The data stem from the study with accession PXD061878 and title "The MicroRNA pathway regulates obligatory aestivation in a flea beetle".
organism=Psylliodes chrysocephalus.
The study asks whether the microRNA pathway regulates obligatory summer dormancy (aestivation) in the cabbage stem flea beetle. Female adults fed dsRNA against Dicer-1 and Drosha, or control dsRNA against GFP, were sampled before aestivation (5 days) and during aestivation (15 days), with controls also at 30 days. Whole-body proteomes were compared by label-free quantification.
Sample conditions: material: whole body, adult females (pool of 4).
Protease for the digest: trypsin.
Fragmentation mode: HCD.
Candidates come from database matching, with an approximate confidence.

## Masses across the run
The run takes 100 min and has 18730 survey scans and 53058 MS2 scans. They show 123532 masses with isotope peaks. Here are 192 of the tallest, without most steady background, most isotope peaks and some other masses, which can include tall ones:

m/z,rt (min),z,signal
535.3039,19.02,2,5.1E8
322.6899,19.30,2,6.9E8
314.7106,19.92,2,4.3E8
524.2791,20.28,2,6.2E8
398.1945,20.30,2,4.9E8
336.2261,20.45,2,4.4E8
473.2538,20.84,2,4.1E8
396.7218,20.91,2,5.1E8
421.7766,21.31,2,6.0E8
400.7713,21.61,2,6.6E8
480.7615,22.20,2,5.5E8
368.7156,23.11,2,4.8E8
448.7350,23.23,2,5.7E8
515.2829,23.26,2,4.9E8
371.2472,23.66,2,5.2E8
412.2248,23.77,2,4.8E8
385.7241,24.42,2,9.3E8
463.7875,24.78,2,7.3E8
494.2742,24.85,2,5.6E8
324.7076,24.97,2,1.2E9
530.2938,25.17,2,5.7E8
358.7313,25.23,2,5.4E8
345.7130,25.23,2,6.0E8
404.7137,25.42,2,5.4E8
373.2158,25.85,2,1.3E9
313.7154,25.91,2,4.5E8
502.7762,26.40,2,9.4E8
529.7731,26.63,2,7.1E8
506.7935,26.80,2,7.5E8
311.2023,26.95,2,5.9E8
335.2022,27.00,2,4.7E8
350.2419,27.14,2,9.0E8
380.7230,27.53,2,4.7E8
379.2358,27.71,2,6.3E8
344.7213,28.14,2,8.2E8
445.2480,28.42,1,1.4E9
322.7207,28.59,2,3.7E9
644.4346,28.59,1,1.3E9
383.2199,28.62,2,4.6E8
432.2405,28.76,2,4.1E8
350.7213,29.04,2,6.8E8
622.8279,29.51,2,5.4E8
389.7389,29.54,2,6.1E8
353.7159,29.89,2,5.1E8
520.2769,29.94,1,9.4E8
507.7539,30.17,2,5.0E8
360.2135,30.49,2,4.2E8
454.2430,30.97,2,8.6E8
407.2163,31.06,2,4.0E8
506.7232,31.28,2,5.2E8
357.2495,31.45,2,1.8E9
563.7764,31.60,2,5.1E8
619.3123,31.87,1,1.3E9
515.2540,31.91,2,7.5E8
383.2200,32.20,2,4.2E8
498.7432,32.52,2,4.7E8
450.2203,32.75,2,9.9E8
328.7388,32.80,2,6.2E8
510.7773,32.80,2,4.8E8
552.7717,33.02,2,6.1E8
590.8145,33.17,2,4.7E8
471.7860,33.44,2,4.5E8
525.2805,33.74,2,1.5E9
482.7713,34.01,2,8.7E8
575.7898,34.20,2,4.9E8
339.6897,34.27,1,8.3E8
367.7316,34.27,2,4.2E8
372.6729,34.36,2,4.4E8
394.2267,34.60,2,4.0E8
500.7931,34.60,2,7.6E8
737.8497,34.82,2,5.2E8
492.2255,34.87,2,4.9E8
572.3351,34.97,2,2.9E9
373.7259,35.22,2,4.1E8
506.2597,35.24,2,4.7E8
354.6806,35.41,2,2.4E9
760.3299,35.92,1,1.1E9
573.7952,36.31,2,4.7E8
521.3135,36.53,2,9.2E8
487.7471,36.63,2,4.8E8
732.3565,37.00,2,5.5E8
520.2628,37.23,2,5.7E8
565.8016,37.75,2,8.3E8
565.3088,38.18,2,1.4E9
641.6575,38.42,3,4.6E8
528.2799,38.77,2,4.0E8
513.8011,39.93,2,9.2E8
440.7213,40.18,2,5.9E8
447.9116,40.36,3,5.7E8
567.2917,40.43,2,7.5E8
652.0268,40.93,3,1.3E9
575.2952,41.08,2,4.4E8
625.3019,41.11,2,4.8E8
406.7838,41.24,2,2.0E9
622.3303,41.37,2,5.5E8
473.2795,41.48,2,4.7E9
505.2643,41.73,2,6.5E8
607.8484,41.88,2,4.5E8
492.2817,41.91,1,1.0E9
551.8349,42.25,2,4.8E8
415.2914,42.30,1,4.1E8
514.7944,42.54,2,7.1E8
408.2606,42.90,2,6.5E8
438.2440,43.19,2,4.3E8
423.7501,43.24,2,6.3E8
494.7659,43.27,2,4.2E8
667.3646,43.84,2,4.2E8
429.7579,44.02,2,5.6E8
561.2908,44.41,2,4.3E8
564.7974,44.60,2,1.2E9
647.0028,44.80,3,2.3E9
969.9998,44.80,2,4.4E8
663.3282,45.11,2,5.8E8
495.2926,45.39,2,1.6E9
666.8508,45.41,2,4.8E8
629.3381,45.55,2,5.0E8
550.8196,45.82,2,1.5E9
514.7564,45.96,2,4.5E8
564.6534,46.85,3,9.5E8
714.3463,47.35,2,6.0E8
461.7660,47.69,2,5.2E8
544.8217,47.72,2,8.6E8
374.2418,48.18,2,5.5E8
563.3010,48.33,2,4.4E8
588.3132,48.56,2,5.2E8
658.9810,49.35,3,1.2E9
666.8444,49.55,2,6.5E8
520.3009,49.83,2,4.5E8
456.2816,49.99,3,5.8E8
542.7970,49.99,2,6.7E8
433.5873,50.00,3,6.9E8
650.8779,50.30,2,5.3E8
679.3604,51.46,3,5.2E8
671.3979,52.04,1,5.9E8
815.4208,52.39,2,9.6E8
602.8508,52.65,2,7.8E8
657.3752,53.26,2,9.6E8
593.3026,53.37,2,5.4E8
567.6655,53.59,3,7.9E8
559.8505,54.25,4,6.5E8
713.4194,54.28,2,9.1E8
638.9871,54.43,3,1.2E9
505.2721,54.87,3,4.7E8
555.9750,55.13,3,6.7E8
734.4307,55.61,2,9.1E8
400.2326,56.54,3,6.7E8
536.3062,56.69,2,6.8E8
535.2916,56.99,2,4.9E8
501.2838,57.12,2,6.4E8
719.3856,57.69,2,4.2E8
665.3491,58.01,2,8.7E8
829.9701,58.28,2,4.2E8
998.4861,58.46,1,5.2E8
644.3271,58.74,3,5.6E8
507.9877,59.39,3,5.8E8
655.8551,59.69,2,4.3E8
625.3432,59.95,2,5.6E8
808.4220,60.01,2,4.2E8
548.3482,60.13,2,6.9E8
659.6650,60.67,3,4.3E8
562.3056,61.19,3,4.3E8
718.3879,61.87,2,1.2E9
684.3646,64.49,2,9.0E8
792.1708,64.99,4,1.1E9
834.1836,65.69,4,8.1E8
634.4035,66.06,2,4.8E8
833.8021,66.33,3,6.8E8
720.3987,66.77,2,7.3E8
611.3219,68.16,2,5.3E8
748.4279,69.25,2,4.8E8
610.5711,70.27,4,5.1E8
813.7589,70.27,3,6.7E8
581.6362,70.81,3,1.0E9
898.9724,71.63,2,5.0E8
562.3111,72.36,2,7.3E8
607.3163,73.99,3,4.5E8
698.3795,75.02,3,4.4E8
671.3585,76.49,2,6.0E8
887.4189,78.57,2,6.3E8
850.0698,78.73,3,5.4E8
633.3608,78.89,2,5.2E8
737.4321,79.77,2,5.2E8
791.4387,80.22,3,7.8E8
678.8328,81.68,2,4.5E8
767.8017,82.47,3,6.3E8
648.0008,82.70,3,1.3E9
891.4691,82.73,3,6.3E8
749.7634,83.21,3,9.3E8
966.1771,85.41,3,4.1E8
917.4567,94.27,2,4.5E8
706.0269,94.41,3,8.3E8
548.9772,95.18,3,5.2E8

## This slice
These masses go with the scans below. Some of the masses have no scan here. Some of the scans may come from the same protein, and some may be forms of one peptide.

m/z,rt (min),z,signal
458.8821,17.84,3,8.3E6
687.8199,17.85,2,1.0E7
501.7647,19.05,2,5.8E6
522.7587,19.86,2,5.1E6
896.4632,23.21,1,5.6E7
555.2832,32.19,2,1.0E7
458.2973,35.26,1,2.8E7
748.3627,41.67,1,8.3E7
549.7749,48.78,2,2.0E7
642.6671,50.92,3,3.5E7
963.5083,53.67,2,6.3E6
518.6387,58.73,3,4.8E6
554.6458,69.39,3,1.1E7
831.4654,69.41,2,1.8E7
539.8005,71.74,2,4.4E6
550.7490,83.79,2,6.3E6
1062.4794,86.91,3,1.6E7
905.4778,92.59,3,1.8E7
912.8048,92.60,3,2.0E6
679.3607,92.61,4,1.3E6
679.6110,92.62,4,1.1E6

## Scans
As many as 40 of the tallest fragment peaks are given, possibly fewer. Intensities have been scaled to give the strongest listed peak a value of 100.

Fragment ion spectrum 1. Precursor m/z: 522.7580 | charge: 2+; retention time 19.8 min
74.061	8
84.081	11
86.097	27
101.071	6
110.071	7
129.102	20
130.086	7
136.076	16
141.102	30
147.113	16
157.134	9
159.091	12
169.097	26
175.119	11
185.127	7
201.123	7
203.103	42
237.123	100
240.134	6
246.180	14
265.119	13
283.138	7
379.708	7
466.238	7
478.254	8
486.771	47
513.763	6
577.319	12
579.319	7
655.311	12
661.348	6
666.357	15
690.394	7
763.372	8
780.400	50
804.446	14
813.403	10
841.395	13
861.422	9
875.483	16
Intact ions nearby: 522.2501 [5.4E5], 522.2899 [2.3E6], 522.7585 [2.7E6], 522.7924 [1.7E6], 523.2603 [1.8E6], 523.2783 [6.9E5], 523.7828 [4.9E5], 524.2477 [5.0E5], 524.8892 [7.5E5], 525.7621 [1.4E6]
ID: TYNSLQYR [secure]
Source protein: Copper transport protein (PSYICH_LOCUS12292, A0A9P0D0T6)
Ion assignments: 175.119 (y1 +R), 466.238 (y3 +QY), 579.319 (y4 +L), 666.357 (y5 +S), 780.400 (y6 +N), 265.119 (b2 +TY), 763.372 (y6-NH3), 74.061 (a1), 237.123 (a2), 201.123 (int. SL), 86.097 (immonium L/I), 101.071 (immonium Q), 136.076 (immonium Y)

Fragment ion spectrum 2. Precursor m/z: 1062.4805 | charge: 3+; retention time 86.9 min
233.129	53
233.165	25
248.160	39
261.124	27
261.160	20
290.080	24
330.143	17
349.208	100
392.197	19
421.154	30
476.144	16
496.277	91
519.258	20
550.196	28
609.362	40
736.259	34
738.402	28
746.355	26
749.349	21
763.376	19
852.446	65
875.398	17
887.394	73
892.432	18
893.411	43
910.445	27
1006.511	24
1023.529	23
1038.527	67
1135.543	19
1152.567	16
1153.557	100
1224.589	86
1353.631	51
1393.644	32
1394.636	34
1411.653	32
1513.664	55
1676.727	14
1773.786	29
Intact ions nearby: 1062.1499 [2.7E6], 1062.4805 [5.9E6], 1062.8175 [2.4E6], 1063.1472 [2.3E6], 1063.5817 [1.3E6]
ID: no peptide assigned

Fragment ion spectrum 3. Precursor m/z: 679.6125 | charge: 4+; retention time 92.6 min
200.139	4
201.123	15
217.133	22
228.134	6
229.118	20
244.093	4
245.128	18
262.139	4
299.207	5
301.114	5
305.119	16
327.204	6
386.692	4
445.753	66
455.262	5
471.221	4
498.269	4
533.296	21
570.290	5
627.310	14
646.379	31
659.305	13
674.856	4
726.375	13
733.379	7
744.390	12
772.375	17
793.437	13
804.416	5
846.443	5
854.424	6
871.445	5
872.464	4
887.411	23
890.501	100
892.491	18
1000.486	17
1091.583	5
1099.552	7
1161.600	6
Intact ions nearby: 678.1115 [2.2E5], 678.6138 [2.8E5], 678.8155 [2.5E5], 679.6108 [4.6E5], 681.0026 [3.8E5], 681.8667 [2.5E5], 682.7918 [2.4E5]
ID: LDPFWNNLVVGGLQDGVPFLGTIDK picked at isotope +1 [probable]
Source protein: Proteasome subunit beta (PSYICH_LOCUS11478, A0A9P0GIV4)
Ion assignments: 262.139 (y2 +DK), 533.296 (y5 +GTI), 646.379 (y6 +L), 793.437 (y7 +F), 890.501 (y8 +P), 445.753 (y8^2), 1161.600 (y11 +DGV), 229.118 (b2 +LD), 887.411 (b7), 1000.486 (b8 +L), 1099.552 (b9 +V), 201.123 (a2), 674.856 (precursor-H2O^4), 200.139 (int. NL-CO), 217.133 (int. PF-CO), 228.134 (int. NL), 244.093 (int. QD), 245.128 (int. PF), 301.114 (int. QDG), 327.204 (int. NLV), 772.375 (int. PFWNNL)

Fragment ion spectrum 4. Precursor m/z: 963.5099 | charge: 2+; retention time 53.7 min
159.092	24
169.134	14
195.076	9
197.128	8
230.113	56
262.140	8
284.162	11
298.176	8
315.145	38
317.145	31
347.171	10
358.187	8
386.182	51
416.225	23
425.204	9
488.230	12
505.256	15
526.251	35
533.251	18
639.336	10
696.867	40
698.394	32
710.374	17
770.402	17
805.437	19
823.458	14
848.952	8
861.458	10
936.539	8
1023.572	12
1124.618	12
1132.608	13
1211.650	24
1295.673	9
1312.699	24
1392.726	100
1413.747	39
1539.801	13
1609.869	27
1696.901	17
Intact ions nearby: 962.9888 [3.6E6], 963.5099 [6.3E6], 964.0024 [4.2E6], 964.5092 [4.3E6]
ID: TQSPVTTSTSIIAITYDK [secure]
Source protein: Proteasome subunit beta (PSYICH_LOCUS11478, A0A9P0GIV4)
Ion assignments: 262.140 (y2 +DK), 425.204 (y3 +Y), 526.251 (y4 +T), 639.336 (y5 +I), 710.374 (y6 +A), 823.458 (y7 +I), 936.539 (y8 +I), 1023.572 (y9 +S), 1124.618 (y10 +T), 1211.650 (y11 +S), 1312.699 (y12 +T), 1413.747 (y13 +T), 1609.869 (y15 +PV), 805.437 (y15^2), 1696.901 (y16 +S), 848.952 (y16^2), 230.113 (b2 +TQ), 317.145 (b3 +S), 1295.673 (y12-NH3), 169.134 (int. PV-CO), 197.128 (int. PV), 284.162 (int. SPV), 298.176 (int. PVT)

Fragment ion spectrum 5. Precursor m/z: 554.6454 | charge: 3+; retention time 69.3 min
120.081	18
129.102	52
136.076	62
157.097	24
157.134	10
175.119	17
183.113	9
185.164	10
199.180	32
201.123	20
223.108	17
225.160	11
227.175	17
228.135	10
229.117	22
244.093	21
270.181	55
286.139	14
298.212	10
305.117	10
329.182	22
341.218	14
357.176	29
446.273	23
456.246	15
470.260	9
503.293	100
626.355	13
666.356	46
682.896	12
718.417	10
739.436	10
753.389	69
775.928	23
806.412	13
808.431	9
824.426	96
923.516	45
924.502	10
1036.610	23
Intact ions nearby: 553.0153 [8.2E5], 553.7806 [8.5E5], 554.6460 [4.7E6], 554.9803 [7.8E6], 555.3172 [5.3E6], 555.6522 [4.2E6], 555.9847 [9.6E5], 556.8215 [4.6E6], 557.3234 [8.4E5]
ID: GVLIAGDLVASYGSLAR [secure]
Source protein: Proteasome subunit beta (PSYICH_LOCUS11478, A0A9P0GIV4)
Ion assignments: 175.119 (y1 +R), 446.273 (y4 +SLA), 503.293 (y5 +G), 666.356 (y6 +Y), 753.389 (y7 +S), 824.426 (y8 +A), 157.097 (b2 +GV), 270.181 (b3 +L), 626.355 (b7), 739.436 (b8 +L), 806.412 (y8-H2O), 129.102 (a2), 183.113 (int. SL-H2O), 199.180 (int. LI-CO), 201.123 (int. SL), 227.175 (int. LI), 229.117 (int. DL), 244.093 (int. AGD), 286.139 (int. GDL), 298.212 (int. LIA), 329.182 (int. GSLA), 357.176 (int. IAGD), 136.076 (immonium Y)

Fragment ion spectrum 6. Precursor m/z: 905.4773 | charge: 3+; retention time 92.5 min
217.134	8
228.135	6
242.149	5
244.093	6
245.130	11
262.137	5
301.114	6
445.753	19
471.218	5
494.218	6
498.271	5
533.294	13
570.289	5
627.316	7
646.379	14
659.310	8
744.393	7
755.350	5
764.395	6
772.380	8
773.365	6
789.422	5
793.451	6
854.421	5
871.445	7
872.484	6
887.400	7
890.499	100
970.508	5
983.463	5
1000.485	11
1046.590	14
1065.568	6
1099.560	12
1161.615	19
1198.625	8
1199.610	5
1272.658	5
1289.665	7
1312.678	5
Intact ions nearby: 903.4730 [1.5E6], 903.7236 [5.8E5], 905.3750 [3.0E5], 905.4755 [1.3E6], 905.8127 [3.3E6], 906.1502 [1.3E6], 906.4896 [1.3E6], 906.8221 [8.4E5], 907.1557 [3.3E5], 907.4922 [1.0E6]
ID: LDPFWNNLVVGGLQDGVPFLGTIDK [secure]
Source protein: Proteasome subunit beta (PSYICH_LOCUS11478, A0A9P0GIV4)
Ion assignments: 262.137 (y2 +DK), 533.294 (y5 +GTI), 646.379 (y6 +L), 793.451 (y7 +F), 890.499 (y8 +P), 445.753 (y8^2), 1046.590 (y10 +GV), 1161.615 (y11 +D), 1289.665 (y12 +Q), 659.310 (b5), 773.365 (b6 +N), 887.400 (b7 +N), 1000.485 (b8 +L), 1099.560 (b9 +V), 1198.625 (b10 +V), 1312.678 (b12 +GG), 872.484 (y8-H2O), 1272.658 (y12-NH3), 755.350 (b6-H2O), 983.463 (b8-NH3), 217.134 (int. PF-CO), 228.135 (int. NL), 242.149 (int. LQ), 244.093 (int. QD), 245.130 (int. PF), 301.114 (int. QDG), 772.380 (int. PFWNNL)

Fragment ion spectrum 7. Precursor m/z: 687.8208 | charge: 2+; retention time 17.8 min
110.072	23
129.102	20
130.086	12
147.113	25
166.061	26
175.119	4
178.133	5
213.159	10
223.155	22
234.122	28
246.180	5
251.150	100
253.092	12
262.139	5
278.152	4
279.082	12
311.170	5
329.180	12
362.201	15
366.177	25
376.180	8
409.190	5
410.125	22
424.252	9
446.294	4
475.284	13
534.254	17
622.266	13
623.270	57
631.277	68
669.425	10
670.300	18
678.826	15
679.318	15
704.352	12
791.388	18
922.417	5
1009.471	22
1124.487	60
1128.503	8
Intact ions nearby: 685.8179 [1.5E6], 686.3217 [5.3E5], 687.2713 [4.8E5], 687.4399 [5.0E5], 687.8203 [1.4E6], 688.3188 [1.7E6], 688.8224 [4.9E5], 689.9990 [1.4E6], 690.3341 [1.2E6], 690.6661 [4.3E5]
ID: LHDSMSGLGTNDK [secure]
Source protein: Annexin (PSYICH_LOCUS8750, A0A9P0GAD9)
Ion assignments: 147.113 (y1 +K), 262.139 (y2 +D), 376.180 (y3 +N), 534.254 (y5 +GT), 704.352 (y7 +GL), 791.388 (y8 +S), 922.417 (y9 +M), 1009.471 (y10 +S), 1124.487 (y11 +D), 631.277 (y12^2 +H), 251.150 (b2 +LH), 366.177 (b3 +D), 129.102 (y1-H2O), 130.086 (y1-NH3), 622.266 (y12-H2O^2), 223.155 (a2), 253.092 (int. HD), 329.180 (int. GLGT), 110.072 (immonium H)

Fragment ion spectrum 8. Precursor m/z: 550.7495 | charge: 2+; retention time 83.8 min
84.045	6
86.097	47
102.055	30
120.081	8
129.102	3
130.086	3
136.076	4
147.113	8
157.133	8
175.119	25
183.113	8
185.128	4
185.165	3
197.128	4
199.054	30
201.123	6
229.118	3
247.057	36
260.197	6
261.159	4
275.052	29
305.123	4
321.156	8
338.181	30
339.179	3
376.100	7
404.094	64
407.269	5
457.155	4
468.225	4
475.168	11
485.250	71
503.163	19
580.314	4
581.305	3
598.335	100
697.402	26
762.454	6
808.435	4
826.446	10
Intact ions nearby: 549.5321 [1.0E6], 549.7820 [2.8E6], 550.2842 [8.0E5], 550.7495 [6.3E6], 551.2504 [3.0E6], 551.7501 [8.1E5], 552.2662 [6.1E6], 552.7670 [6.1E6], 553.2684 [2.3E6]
ID: C[Pyro-carbamidomethyl]MEVLFYR [favoured]
Source protein: Proteasome subunit beta (PSYICH_LOCUS11478, A0A9P0GIV4), if the peptide is right
Ion assignments: 175.119 (y1 +R), 338.181 (y2 +Y), 485.250 (y3 +F), 598.335 (y4 +L), 697.402 (y5 +V), 826.446 (y6 +E), 275.052 (b2 +C[Pyro-carbamidomethyl]M), 404.094 (b3 +E), 503.163 (b4 +V), 321.156 (y2-NH3), 468.225 (y3-NH3), 581.305 (y4-NH3), 808.435 (y6-H2O), 247.057 (a2), 376.100 (a3), 475.168 (a4), 201.123 (int. EV-CO), 229.118 (int. EV), 261.159 (int. LF), 84.045 (immonium E-H2O), 86.097 (immonium L/I), 102.055 (immonium E), 120.081 (immonium F), 136.076 (immonium Y)

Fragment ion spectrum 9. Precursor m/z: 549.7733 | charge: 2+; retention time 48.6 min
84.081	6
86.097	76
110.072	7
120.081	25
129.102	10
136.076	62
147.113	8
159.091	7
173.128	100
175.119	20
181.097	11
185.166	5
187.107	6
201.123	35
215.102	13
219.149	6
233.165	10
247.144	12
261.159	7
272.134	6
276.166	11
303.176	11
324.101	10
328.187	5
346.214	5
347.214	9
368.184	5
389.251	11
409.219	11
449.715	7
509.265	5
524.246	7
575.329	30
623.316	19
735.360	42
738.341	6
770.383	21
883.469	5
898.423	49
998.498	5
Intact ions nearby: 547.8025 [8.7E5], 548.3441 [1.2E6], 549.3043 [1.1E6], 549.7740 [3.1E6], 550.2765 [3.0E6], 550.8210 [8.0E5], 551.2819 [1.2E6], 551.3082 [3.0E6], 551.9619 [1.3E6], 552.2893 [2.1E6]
ID: SLYC[Carbamidomethyl]WLTR [secure]
Source protein: Proteasome subunit beta (PSYICH_LOCUS11478, A0A9P0GIV4)
Ion assignments: 175.119 (y1 +R), 276.166 (y2 +T), 389.251 (y3 +L), 575.329 (y4 +W), 735.360 (y5 +C[Carbamidomethyl]), 368.184 (y5^2), 898.423 (y6 +Y), 449.715 (y6^2), 201.123 (b2 +SL), 173.128 (a2), 324.101 (int. YC[Carbamidomethyl]), 86.097 (immonium L/I), 136.076 (immonium Y), 159.091 (immonium W)

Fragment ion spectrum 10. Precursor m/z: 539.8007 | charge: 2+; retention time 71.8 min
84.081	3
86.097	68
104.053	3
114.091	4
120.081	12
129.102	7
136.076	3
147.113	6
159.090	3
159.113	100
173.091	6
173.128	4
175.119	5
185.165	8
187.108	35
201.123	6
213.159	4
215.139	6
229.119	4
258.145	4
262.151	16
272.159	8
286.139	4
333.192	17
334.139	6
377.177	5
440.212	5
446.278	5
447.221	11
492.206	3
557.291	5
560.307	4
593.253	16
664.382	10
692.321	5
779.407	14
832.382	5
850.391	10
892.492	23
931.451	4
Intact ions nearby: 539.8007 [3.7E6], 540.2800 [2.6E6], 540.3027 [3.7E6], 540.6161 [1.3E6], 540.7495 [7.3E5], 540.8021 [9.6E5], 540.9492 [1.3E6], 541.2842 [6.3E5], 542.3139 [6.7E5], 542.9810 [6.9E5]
ID: SVLDFALWK [secure]
Source protein: cysteine--tRNA ligase (PSYICH_LOCUS6530, A0A9P0CWU5)
Ion assignments: 147.113 (y1 +K), 333.192 (y2 +W), 446.278 (y3 +L), 664.382 (y5 +FA), 779.407 (y6 +D), 892.492 (y7 +L), 187.108 (b2 +SV), 129.102 (y1-H2O), 159.113 (a2), 185.165 (int. VL-CO), 201.123 (int. LD-CO), 213.159 (int. VL), 229.119 (int. LD), 334.139 (int. DFA), 447.221 (int. LDFA), 84.081 (immonium K-NH3), 86.097 (immonium L/I), 120.081 (immonium F), 159.090 (immonium W)
Probably co-isolated: DGLTAVIVGTVTDDSR, 3+, precursor 540.28. Ions: 175.119 (y1), 262.151 (y2), 286.139 (b3), 377.177 (y3), 492.206 (y4), 557.291 (b6), 593.253 (y5), 692.321 (y6), 850.391 (y8)

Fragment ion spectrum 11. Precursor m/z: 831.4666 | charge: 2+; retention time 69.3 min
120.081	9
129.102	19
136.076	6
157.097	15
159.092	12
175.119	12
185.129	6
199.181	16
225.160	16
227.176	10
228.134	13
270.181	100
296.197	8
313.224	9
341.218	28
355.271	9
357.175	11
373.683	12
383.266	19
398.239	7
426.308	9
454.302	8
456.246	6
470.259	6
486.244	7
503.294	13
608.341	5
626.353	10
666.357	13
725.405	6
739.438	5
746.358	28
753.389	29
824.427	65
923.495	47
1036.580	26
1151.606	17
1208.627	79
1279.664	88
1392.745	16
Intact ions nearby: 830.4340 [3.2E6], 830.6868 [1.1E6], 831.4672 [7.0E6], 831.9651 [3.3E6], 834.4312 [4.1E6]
Same neutral mass as scan 5, at another charge and at about the same time. Shared peaks include scan 5's b3, b7, b8, y1, y5, y6, y7 and y8.
ID: GVLIAGDLVASYGSLAR [secure]
Source protein: Proteasome subunit beta (PSYICH_LOCUS11478, A0A9P0GIV4)
Ion assignments: 175.119 (y1 +R), 503.294 (y5), 666.357 (y6 +Y), 753.389 (y7 +S), 824.427 (y8 +A), 923.495 (y9 +V), 1036.580 (y10 +L), 1151.606 (y11 +D), 1208.627 (y12 +G), 1279.664 (y13 +A), 1392.745 (y14 +I), 157.097 (b2 +GV), 270.181 (b3 +L), 383.266 (b4 +I), 454.302 (b5 +A), 626.353 (b7 +GD), 739.438 (b8 +L), 608.341 (b7-H2O), 129.102 (a2), 355.271 (a4), 426.308 (a5), 185.129 (int. IA), 199.181 (int. LI-CO), 227.176 (int. LI), 357.175 (int. IAGD), 136.076 (immonium Y)

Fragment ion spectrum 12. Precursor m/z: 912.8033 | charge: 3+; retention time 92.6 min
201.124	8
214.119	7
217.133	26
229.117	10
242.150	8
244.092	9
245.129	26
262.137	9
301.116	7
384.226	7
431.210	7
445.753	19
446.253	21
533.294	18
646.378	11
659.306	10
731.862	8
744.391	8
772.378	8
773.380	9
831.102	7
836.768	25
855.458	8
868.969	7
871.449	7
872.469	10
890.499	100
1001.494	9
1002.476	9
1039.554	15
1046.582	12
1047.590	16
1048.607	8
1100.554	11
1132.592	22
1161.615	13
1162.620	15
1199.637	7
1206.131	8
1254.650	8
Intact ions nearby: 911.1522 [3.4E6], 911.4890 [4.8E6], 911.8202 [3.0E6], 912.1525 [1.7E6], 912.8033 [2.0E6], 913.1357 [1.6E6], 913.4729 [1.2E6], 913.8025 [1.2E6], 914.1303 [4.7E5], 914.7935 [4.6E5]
ID: LDPFWNNLVVGGLQDGVPFLGTIDK + a sodium ion in place of a proton (+21.982 Da) (site open) [uncertain]
Source protein: Proteasome subunit beta (PSYICH_LOCUS11478, A0A9P0GIV4), if the peptide is right
Ion assignments: 262.137 (y2 +DK), 533.294 (y5 +GTI), 646.378 (y6 +L), 890.499 (y8 +PF), 445.753 (y8^2), 1046.582 (y10 +GV), 868.969 (y17^2), 1039.554 (y20^2 +NNL), 1132.592 (y21^2 +W), 1206.131 (y22^2 +F), 1254.650 (y23^2 +P), 836.768 (y23^3), 229.117 (b2 +LD), 659.306 (b5 +PFW), 201.124 (a2), 214.119 (int. VGG), 217.133 (int. PF-CO), 242.150 (int. LQ), 245.129 (int. PF), 431.210 (int. PFW), 772.378 (int. PFWNNL), 446.253 (y8^2+i)

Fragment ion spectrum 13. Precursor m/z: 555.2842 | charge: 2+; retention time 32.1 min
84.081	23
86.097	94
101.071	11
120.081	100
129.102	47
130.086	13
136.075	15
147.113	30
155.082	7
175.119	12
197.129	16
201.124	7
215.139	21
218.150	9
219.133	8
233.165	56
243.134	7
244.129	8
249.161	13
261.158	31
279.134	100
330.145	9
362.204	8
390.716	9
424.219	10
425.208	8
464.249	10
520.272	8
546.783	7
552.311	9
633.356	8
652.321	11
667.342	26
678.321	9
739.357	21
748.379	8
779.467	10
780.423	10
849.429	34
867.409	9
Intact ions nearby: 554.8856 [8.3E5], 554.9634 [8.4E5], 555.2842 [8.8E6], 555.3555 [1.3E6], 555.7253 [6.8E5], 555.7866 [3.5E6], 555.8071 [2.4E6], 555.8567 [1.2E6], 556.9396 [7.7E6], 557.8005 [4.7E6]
ID: [Gln->pyro-Glu]-QAFLDKYNK [secure]
Source protein: Annexin (PSYICH_LOCUS8750, A0A9P0GAD9)
Ion assignments: 147.113 (y1 +K), 261.158 (y2 +N), 424.219 (y3 +Y), 552.311 (y4 +K), 667.342 (y5 +D), 780.423 (y6 +L), 390.716 (y6^2), 464.249 (y7^2 +F), 330.145 (b3 +[Gln->pyro-Glu]-QAF), 849.429 (b7), 425.208 (b7^2), 129.102 (y1-H2O), 130.086 (y1-NH3), 244.129 (y2-NH3), 155.082 (a2), 84.081 (immonium K-NH3), 86.097 (immonium L/I), 101.071 (immonium Q), 120.081 (immonium F), 136.075 (immonium Y)

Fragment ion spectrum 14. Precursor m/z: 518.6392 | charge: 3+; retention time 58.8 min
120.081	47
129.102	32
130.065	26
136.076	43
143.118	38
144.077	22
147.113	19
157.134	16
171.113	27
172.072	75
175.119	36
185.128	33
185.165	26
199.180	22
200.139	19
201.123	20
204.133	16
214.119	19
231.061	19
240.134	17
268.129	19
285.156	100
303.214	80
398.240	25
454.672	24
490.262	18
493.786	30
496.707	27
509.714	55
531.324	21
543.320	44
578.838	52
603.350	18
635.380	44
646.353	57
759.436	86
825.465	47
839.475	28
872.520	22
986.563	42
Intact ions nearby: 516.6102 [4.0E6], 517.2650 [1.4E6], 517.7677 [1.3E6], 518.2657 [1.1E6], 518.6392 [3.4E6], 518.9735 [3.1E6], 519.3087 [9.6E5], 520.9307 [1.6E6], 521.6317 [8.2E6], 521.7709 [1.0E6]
ID: NGLLAVNILDIDKR [secure]
Source protein: Uncharacterized protein (PSYICH_LOCUS5550, A0A9P0GCF3)
Ion assignments: 175.119 (y1 +R), 303.214 (y2 +K), 531.324 (y4 +ID), 646.353 (y5 +D), 759.436 (y6 +L), 872.520 (y7 +I), 986.563 (y8 +N), 493.786 (y8^2), 543.320 (y9^2 +V), 578.838 (y10^2 +A), 635.380 (y11^2 +L), 172.072 (b2 +NG), 285.156 (b3 +L), 398.240 (b4 +L), 268.129 (b3-NH3), 144.077 (a2), 143.118 (int. GL-CO), 157.134 (int. LA-CO), 171.113 (int. GL), 185.128 (int. LA), 214.119 (int. VN)

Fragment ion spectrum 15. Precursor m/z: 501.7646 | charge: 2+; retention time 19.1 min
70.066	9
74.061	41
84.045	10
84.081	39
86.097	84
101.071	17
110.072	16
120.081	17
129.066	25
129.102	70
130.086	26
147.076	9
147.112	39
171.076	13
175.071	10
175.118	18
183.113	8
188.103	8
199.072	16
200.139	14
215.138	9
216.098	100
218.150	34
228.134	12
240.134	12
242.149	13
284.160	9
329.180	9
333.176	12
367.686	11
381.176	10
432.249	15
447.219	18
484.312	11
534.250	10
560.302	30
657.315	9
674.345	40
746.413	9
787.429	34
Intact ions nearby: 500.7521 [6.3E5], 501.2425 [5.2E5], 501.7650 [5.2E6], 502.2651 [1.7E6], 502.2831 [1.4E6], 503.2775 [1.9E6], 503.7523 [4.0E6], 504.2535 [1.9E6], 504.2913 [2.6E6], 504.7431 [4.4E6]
ID: TNLNLNDAK [secure]
Source protein: Proteasome subunit beta (PSYICH_LOCUS11478, A0A9P0GIV4)
Ion assignments: 147.112 (y1 +K), 218.150 (y2 +A), 333.176 (y3 +D), 447.219 (y4 +N), 560.302 (y5 +L), 674.345 (y6 +N), 787.429 (y7 +L), 216.098 (b2 +TN), 329.180 (b3 +L), 129.102 (y1-H2O), 130.086 (y1-NH3), 200.139 (y2-H2O), 657.315 (y6-NH3), 199.072 (b2-NH3), 74.061 (a1), 188.103 (a2), 228.134 (int. NL), 84.081 (immonium K-NH3), 86.097 (immonium L/I)

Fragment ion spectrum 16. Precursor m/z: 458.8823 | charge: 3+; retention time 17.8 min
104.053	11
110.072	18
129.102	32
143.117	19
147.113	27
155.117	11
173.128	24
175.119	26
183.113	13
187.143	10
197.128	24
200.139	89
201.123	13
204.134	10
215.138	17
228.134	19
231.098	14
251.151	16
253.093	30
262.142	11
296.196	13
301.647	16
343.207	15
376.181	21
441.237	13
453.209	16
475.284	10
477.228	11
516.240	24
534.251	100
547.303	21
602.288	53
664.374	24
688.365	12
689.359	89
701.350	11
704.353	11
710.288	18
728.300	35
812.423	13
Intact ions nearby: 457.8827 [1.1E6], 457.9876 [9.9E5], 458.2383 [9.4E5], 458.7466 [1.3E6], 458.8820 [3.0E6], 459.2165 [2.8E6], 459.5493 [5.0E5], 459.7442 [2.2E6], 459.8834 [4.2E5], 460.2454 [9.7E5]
Same neutral mass as scan 7, in a different charge state and at about the same time. The peaks in common include scan 7's b2, y1, y2, y3, y5 and y7.
ID: LHDSMSGLGTNDK [secure]
Source protein: Annexin (PSYICH_LOCUS8750, A0A9P0GAD9)
Ion assignments: 147.113 (y1 +K), 262.142 (y2 +D), 376.181 (y3 +N), 477.228 (y4 +T), 534.251 (y5 +G), 704.353 (y7 +GL), 251.151 (b2 +LH), 453.209 (b4 +DS), 728.300 (b7 +MSG), 129.102 (y1-H2O), 516.240 (y5-H2O), 710.288 (b7-H2O), 228.134 (int. GLG), 104.053 (immonium M), 110.072 (immonium H)

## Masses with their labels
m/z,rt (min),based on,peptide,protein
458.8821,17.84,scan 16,LHDSMSGLGTNDK,Annexin (A0A9P0GAD9)
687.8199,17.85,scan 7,LHDSMSGLGTNDK,Annexin (A0A9P0GAD9)
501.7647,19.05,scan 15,TNLNLNDAK,Proteasome subunit beta (A0A9P0GIV4)
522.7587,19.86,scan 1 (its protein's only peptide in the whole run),TYNSLQYR,Copper transport protein (A0A9P0D0T6) (rests on one peptide)
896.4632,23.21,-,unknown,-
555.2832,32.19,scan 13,[Gln->pyro-Glu]-QAFLDKYNK,Annexin (A0A9P0GAD9)
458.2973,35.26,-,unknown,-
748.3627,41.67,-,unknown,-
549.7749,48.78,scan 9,SLYC[Carbamidomethyl]WLTR,Proteasome subunit beta (A0A9P0GIV4)
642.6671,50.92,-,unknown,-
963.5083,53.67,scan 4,TQSPVTTSTSIIAITYDK,Proteasome subunit beta (A0A9P0GIV4)
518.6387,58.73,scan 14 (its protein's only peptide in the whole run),NGLLAVNILDIDKR,Uncharacterized protein (A0A9P0GCF3) (rests on one peptide)
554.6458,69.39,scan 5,GVLIAGDLVASYGSLAR,Proteasome subunit beta (A0A9P0GIV4)
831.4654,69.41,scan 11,GVLIAGDLVASYGSLAR,Proteasome subunit beta (A0A9P0GIV4)
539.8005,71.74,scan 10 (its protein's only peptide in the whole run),SVLDFALWK,cysteine--tRNA ligase (A0A9P0CWU5) (rests on one peptide)
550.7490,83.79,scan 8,C[Pyro-carbamidomethyl]MEVLFYR (uncertain),"Proteasome subunit beta (A0A9P0GIV4), if the peptide is right"
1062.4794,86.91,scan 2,unknown,-
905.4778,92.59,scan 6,LDPFWNNLVVGGLQDGVPFLGTIDK,Proteasome subunit beta (A0A9P0GIV4)
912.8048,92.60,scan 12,LDPFWNNLVVGGLQDGVPFLGTIDK with a sodium ion in place of a proton (+21.982 Da); the site is not settled (only a guess),"Proteasome subunit beta (A0A9P0GIV4), if the peptide is right"
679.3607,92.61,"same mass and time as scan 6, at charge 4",LDPFWNNLVVGGLQDGVPFLGTIDK,Proteasome subunit beta (A0A9P0GIV4)
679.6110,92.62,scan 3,LDPFWNNLVVGGLQDGVPFLGTIDK picked at isotope +1,Proteasome subunit beta (A0A9P0GIV4)

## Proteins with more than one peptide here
- Scans 3, 4, 5, 6, 9, 11 and 15: 5 peptides of Proteasome subunit beta (PSYICH_LOCUS11478, A0A9P0GIV4). These scans cover residues 39-73, 125-132, 141-165 and 196-204 of its 254 residues. Scans 8 and 12 may belong here too.
- Scans 7, 13 and 16: 2 peptides of Annexin (PSYICH_LOCUS8750, A0A9P0GAD9). These scans cover residues 261-273 and 292-300 of its 325 residues.